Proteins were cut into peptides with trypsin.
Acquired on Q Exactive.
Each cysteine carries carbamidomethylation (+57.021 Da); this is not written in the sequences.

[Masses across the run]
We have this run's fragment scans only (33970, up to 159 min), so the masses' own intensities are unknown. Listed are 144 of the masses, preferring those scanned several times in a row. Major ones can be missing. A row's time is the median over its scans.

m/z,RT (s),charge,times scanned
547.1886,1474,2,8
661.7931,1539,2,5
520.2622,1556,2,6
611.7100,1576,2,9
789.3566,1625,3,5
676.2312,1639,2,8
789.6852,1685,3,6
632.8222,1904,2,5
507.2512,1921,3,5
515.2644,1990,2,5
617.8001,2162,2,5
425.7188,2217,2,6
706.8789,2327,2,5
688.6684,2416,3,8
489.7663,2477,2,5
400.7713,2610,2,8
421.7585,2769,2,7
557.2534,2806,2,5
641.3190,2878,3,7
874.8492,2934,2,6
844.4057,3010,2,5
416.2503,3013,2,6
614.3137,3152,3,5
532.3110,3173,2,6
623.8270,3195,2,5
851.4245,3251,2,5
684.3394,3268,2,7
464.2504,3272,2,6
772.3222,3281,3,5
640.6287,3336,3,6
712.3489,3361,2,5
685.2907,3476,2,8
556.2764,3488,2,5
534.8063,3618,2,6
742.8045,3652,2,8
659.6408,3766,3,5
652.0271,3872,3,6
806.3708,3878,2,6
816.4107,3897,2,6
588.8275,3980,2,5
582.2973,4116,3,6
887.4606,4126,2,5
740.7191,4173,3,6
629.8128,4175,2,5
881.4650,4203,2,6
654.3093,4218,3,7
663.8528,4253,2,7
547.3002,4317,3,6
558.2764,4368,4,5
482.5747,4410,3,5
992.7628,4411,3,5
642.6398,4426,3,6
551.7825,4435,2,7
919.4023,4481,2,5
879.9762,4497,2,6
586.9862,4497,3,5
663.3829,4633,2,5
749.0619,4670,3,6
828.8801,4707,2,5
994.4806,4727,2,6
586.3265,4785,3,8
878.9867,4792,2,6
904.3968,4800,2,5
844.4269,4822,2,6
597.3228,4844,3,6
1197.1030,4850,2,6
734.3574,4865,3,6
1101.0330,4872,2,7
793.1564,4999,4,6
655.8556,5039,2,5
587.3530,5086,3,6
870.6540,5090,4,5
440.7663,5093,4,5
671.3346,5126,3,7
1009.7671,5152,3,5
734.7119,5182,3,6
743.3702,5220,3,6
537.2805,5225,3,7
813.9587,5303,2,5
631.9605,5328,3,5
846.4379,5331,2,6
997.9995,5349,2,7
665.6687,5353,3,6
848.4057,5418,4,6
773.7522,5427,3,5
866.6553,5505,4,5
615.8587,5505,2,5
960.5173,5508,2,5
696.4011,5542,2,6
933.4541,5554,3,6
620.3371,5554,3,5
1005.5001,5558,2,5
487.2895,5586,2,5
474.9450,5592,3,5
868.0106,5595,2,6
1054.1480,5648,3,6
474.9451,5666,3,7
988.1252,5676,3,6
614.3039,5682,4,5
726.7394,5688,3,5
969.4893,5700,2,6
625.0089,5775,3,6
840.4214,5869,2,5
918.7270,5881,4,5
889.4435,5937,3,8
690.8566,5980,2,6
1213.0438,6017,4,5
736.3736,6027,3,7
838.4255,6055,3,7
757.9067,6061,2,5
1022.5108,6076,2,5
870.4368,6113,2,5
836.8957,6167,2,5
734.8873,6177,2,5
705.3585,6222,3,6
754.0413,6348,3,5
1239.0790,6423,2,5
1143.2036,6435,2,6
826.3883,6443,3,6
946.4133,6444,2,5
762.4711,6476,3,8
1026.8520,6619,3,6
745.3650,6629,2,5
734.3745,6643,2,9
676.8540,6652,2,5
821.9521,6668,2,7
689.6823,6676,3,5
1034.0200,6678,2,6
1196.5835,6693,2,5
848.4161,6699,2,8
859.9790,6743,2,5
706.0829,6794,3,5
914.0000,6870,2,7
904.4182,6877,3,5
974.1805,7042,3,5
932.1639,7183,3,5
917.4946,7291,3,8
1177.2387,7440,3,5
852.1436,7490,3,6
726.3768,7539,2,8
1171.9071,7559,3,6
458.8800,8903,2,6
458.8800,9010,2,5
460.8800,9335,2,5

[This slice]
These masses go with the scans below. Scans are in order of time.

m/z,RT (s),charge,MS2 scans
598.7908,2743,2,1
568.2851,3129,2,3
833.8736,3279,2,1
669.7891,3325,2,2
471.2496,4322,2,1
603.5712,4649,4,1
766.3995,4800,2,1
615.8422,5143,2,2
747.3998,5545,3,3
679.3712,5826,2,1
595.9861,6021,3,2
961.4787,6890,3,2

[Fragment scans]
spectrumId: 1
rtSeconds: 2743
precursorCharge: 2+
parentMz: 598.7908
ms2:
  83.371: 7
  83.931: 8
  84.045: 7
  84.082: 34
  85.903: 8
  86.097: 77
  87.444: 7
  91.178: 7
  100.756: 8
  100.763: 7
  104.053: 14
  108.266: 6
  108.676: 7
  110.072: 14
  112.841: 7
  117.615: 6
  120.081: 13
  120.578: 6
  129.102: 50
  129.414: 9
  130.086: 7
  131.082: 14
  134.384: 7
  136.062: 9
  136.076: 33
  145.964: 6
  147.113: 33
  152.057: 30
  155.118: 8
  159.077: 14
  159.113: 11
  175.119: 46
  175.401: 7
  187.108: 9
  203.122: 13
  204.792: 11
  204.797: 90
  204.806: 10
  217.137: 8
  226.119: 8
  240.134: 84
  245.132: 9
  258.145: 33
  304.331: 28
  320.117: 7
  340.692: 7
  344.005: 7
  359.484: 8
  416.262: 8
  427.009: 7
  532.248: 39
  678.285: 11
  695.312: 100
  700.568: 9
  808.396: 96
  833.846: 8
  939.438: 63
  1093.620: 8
First choice: ASVMLYNNER
Posterior probability: 0.99
Marked peaks: 175.119 = y1, 532.248 = y4, 695.312 = y5, 808.396 = y6, 939.438 = y7, 159.077 = b2, 258.145 = b3, 678.285 = y5-NH3, 240.134 = b3-H2O, 131.082 = a2, 159.113 = internal SV-CO, 187.108 = internal SV, 217.137 = internal ML-CO, 245.132 = internal ML, 84.045 = immonium E-H2O, 86.097 = immonium L/I, 104.053 = immonium M, 136.076 = immonium Y

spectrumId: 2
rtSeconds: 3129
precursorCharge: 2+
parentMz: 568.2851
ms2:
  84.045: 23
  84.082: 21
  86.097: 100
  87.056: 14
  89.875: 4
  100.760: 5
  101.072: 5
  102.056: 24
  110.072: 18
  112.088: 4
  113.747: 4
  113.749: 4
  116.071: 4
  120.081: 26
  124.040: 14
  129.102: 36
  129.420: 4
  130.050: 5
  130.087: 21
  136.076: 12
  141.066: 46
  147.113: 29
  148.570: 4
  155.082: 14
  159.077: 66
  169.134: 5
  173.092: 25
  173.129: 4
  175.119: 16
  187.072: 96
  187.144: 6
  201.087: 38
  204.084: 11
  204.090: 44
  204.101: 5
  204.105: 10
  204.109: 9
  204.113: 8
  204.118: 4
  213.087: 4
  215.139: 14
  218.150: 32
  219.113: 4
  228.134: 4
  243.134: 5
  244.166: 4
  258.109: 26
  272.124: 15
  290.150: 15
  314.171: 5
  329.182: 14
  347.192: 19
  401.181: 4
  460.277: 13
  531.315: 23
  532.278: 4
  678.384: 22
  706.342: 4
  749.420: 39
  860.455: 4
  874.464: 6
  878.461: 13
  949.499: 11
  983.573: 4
First choice: GEAEAFAIEAK
Posterior probability: 0.99
Marked peaks: 147.113 = y1, 218.150 = y2, 347.192 = y3, 460.277 = y4, 531.315 = y5, 678.384 = y6, 749.420 = y7, 878.461 = y8, 949.499 = y9, 187.072 = b2, 258.109 = b3, 129.102 = y1-H2O, 130.087 = y1-NH3, 329.182 = y3-H2O, 860.455 = y8-H2O, 159.077 = a2, 173.092 = internal EA-CO, 201.087 = internal EA, 215.139 = internal IE-CO, 219.113 = internal AF, 243.134 = internal IE, 272.124 = internal AEA, 290.150 = internal AFA, 314.171 = internal AIE, 84.045 = immonium E-H2O, 84.082 = immonium K-NH3, 86.097 = immonium L/I, 102.056 = immonium E, 120.081 = immonium F

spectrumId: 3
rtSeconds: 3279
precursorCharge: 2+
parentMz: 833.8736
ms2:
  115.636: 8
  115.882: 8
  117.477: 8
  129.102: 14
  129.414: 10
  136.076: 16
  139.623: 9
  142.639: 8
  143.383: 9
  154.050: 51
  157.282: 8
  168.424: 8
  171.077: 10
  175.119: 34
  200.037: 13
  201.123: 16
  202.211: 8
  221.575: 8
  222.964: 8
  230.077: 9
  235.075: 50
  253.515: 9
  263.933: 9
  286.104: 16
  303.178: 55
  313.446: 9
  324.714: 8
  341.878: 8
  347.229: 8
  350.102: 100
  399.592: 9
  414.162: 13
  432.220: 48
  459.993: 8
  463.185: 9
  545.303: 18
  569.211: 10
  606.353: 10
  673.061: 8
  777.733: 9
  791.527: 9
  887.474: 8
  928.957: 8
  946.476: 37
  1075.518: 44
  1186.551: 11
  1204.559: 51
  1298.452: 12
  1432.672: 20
First choice: SM(+15.99)DLEECQIIEQR
Posterior probability: 0.99
Marked peaks: 175.119 = y1, 303.178 = y2, 432.220 = y3, 545.303 = y4, 946.476 = y7, 1075.518 = y8, 1204.559 = y9, 1432.672 = y11, 235.075 = b2, 350.102 = b3, 463.185 = b4, 1186.551 = y9-H2O, 171.077 = b2-CH4SO, 286.104 = b3-CH4SO

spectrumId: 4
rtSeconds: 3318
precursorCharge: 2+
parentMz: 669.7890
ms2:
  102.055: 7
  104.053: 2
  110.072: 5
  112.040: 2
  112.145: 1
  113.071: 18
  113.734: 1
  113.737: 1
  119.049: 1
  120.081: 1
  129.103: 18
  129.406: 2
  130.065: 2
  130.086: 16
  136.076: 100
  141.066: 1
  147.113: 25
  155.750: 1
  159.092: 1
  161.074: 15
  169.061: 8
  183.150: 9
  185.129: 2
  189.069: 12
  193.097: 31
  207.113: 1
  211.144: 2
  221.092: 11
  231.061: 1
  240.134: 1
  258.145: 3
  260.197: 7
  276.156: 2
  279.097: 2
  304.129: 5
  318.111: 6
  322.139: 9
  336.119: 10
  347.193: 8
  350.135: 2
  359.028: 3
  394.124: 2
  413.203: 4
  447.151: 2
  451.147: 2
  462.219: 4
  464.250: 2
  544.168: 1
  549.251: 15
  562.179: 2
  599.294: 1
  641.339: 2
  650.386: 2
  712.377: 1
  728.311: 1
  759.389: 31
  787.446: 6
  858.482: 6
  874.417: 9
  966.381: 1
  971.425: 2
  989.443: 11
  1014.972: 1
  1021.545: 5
First choice: (+42.01)-SGYDDPISDAEK
Posterior probability: 0.99
Marked peaks: 147.113 = y1, 276.156 = y2, 347.193 = y3, 462.219 = y4, 549.251 = y5, 759.389 = y7, 874.417 = y8, 989.443 = y9, 350.135 = b3, 129.103 = y1-H2O, 130.086 = y1-NH3, 258.145 = y2-H2O, 971.425 = y9-H2O, 169.061 = b2-H2O, 447.151 = b4-H2O, 562.179 = b5-H2O, 102.055 = a1, 322.139 = a3, 183.150 = internal PI-CO, 193.097 = internal GY-CO, 211.144 = internal PI, 221.092 = internal GY, 231.061 = internal DD, 279.097 = internal YD, 336.119 = internal GYD, 394.124 = internal YDD, 413.203 = internal DPIS, 451.147 = internal GYDD, 136.076 = immonium Y

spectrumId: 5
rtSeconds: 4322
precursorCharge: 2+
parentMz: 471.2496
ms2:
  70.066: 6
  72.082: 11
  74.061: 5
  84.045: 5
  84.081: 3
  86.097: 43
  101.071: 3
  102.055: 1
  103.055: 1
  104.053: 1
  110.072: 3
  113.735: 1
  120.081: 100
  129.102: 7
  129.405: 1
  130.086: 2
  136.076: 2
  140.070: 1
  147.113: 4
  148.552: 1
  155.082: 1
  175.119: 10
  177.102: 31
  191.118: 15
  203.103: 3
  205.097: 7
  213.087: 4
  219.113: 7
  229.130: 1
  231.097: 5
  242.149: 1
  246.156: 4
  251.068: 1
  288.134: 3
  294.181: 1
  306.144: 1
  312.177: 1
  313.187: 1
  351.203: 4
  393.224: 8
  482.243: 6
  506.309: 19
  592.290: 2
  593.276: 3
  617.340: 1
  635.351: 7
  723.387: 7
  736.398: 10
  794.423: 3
First choice: FACVLGFK
Posterior probability: 0.70
Marked peaks: 147.113 = y1, 294.181 = y2, 351.203 = y3, 723.387 = y6, 794.423 = y7, 219.113 = b2, 129.102 = y1-H2O, 130.086 = y1-NH3, 191.118 = a2, 177.102 = internal GF-CO, 205.097 = internal GF, 72.082 = immonium V, 84.081 = immonium K-NH3, 86.097 = immonium L/I, 120.081 = immonium F

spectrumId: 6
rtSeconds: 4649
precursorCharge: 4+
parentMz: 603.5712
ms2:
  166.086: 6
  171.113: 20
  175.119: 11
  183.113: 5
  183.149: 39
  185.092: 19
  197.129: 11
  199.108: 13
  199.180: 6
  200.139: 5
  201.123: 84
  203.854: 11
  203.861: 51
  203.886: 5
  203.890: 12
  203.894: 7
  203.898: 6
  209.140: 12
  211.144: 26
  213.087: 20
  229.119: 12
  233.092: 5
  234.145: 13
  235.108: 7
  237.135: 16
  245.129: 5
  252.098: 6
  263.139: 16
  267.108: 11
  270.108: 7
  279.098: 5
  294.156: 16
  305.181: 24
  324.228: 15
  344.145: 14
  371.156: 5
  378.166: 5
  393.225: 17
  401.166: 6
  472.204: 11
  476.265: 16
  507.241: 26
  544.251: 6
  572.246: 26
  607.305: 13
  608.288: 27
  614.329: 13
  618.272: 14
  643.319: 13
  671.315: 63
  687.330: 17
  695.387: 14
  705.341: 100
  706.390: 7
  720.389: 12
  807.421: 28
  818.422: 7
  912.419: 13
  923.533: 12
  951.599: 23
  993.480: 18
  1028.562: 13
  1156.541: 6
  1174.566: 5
First choice: YDGVHVPGSPFKVPILPTSDASK
Posterior probability: 0.99
Marked peaks: 234.145 = y2, 305.181 = y3, 507.241 = y5, 608.288 = y6, 705.341 = y7, 818.422 = y8, 1028.562 = y10, 279.098 = b2, 572.246 = b5, 671.315 = b6, 912.419 = b9, 1156.541 = b11, 687.330 = y7-H2O, 544.251 = a5, 643.319 = a6, 294.156 = internal GVH, 324.228 = internal PIL, 393.225 = internal GVHV, 401.166 = internal PTSD, 472.204 = internal PTSDA, 614.329 = internal PGSPFK

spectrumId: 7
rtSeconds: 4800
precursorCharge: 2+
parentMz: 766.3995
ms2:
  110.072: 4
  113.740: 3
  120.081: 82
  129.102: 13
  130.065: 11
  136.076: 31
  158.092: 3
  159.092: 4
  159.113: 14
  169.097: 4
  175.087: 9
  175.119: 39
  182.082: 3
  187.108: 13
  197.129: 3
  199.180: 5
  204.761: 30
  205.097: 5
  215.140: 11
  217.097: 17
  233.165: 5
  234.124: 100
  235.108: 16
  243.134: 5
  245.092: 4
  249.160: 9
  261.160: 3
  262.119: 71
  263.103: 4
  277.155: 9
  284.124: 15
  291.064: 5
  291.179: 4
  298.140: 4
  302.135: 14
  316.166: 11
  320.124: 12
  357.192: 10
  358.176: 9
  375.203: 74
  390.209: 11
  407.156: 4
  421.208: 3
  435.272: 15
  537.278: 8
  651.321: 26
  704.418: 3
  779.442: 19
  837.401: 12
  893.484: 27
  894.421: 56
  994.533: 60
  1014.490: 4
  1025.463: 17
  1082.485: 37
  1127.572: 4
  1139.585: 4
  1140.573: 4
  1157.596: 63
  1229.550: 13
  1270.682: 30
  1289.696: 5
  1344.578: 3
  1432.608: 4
First choice: NFLYTNGTSVFIR
Posterior probability: 0.99
Marked peaks: 175.119 = y1, 435.272 = y3, 779.442 = y7, 893.484 = y8, 994.533 = y9, 1157.596 = y10, 1270.682 = y11, 262.119 = b2, 375.203 = b3, 158.092 = y1-NH3, 1139.585 = y10-H2O, 1140.573 = y10-NH3, 245.092 = b2-NH3, 357.192 = b3-H2O, 358.176 = b3-NH3, 234.124 = a2, 159.113 = internal SV-CO, 169.097 = internal SV-H2O, 187.108 = internal SV, 233.165 = internal FL-CO, 249.160 = internal LY-CO, 261.160 = internal FL, 277.155 = internal LY, 120.081 = immonium F, 136.076 = immonium Y

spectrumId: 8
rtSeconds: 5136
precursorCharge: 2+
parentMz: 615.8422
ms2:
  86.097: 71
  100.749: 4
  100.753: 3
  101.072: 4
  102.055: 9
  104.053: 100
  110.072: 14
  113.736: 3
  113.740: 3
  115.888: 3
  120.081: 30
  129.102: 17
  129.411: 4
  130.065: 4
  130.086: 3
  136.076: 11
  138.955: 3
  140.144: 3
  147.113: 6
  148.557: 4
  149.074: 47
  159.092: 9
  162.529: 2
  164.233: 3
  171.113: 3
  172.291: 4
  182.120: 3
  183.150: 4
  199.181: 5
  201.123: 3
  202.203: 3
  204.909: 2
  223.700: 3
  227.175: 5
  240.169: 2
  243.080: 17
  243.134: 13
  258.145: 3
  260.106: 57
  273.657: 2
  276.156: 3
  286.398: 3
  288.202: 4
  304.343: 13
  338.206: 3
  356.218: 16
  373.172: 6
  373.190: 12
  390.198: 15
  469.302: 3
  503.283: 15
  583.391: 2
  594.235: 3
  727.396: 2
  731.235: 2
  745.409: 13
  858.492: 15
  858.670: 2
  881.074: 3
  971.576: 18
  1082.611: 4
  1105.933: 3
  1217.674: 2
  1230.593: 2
First choice: MQLLEILNEK
Posterior probability: 0.99
Marked peaks: 147.113 = y1, 276.156 = y2, 390.198 = y3, 503.283 = y4, 745.409 = y6, 858.492 = y7, 971.576 = y8, 260.106 = b2, 373.190 = b3, 129.102 = y1-H2O, 130.086 = y1-NH3, 258.145 = y2-H2O, 373.172 = y3-NH3, 727.396 = y6-H2O, 1082.611 = y9-NH3, 243.080 = b2-NH3, 199.181 = internal LL-CO, 227.175 = internal LL, 243.134 = internal LE, 338.206 = internal LLE-H2O, 356.218 = internal LLE, 469.302 = internal LLEI, 86.097 = immonium L/I, 101.072 = immonium Q, 102.055 = immonium E, 104.053 = immonium M

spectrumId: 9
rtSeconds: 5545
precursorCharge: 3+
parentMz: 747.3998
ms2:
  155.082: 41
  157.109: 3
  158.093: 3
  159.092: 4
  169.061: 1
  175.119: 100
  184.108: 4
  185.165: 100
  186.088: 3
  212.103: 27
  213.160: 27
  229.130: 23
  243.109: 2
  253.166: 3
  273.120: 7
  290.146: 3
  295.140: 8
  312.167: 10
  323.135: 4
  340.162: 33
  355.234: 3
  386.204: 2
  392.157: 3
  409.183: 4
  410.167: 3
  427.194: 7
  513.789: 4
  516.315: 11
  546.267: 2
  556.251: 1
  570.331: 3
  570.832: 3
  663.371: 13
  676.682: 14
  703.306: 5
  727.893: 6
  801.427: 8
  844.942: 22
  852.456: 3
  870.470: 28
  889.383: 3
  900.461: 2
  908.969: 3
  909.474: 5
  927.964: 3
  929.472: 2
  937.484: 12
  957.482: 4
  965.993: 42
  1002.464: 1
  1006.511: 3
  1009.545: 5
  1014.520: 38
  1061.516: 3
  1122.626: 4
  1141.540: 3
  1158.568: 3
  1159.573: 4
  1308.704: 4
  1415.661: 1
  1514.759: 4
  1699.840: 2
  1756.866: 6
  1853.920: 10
First choice: VLPGGQSFEWLRPQELLDR
Posterior probability: 0.99
Marked peaks: 175.119 = y1, 290.146 = y2, 516.315 = y4, 870.470 = y7, 513.789 = y8^2, 570.331 = y9^2, 663.371 = y10^2, 727.893 = y11^2, 801.427 = y12^2, 844.942 = y13^2, 908.969 = y14^2, 937.484 = y15^2, 965.993 = y16^2, 1014.520 = y17^2, 676.682 = y17^3, 213.160 = b2, 157.109 = y1-H2O, 158.093 = y1-NH3, 273.120 = y2-NH3, 386.204 = y3-NH3, 852.456 = y7-H2O, 1009.545 = y8-NH3, 1122.626 = y9-NH3, 1308.704 = y10-NH3, 900.461 = y14-NH3^2, 957.482 = y16-NH3^2, 185.165 = a2, 155.082 = internal PG, 186.088 = internal GQ, 212.103 = internal PGG, 243.109 = internal GGQ, 340.162 = internal PGGQ, 427.194 = internal PGGQS, 159.092 = immonium W, 570.832 = y9^2+i, 909.474 = y14^2+i

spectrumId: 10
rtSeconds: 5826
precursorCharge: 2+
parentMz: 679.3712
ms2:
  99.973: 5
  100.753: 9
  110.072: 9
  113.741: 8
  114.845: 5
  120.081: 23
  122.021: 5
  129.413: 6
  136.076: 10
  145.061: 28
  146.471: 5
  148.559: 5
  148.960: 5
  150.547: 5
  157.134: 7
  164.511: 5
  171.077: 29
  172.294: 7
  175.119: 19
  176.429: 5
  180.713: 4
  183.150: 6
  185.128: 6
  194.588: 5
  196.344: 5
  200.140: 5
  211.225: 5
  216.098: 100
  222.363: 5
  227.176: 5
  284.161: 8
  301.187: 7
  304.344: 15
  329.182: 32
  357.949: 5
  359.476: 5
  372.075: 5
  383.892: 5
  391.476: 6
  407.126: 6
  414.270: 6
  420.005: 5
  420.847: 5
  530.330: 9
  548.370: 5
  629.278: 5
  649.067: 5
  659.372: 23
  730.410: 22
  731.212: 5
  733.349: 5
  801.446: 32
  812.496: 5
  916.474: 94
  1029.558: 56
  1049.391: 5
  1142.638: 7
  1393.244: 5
First choice: unassigned

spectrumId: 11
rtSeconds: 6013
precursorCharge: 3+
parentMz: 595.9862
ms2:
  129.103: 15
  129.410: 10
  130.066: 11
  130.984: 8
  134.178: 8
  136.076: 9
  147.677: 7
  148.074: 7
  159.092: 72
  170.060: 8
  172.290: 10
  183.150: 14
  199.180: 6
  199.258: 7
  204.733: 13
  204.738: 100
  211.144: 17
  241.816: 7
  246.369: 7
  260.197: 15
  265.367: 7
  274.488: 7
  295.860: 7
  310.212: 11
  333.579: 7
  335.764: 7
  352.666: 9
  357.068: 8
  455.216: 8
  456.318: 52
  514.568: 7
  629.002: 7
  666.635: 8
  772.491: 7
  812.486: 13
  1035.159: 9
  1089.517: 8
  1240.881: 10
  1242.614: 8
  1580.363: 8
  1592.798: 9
First choice: no confident match

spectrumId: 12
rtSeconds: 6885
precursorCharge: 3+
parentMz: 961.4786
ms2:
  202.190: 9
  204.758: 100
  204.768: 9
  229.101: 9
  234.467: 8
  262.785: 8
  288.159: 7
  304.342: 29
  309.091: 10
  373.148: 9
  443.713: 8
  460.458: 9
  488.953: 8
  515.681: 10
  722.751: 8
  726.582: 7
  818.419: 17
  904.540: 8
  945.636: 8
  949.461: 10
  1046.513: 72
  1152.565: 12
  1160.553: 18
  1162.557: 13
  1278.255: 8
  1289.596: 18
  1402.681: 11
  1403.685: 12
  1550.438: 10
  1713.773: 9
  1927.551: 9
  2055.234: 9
First choice: LGDPSEFGHLVQSIIENPMMNGEVIR
Posterior probability: 0.90
Marked peaks: 818.419 = y7, 949.461 = y8, 1046.513 = y9, 1160.553 = y10, 1289.596 = y11, 1402.681 = y12, 1152.565 = b11, 1403.685 = y12+i

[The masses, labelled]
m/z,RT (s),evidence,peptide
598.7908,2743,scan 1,ASVMLYNNER
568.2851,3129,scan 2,GEAEAFAIEAK
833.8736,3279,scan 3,SM(+15.99)DLEECQIIEQR
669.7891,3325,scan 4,(+42.01)-SGYDDPISDAEK
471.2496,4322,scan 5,FACVLGFK (uncertain)
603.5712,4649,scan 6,YDGVHVPGSPFKVPILPTSDASK
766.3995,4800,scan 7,NFLYTNGTSVFIR
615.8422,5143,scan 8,MQLLEILNEK
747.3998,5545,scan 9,VLPGGQSFEWLRPQELLDR
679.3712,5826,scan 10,unassigned
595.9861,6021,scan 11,unassigned
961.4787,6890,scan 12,LGDPSEFGHLVQSIIENPMMNGEVIR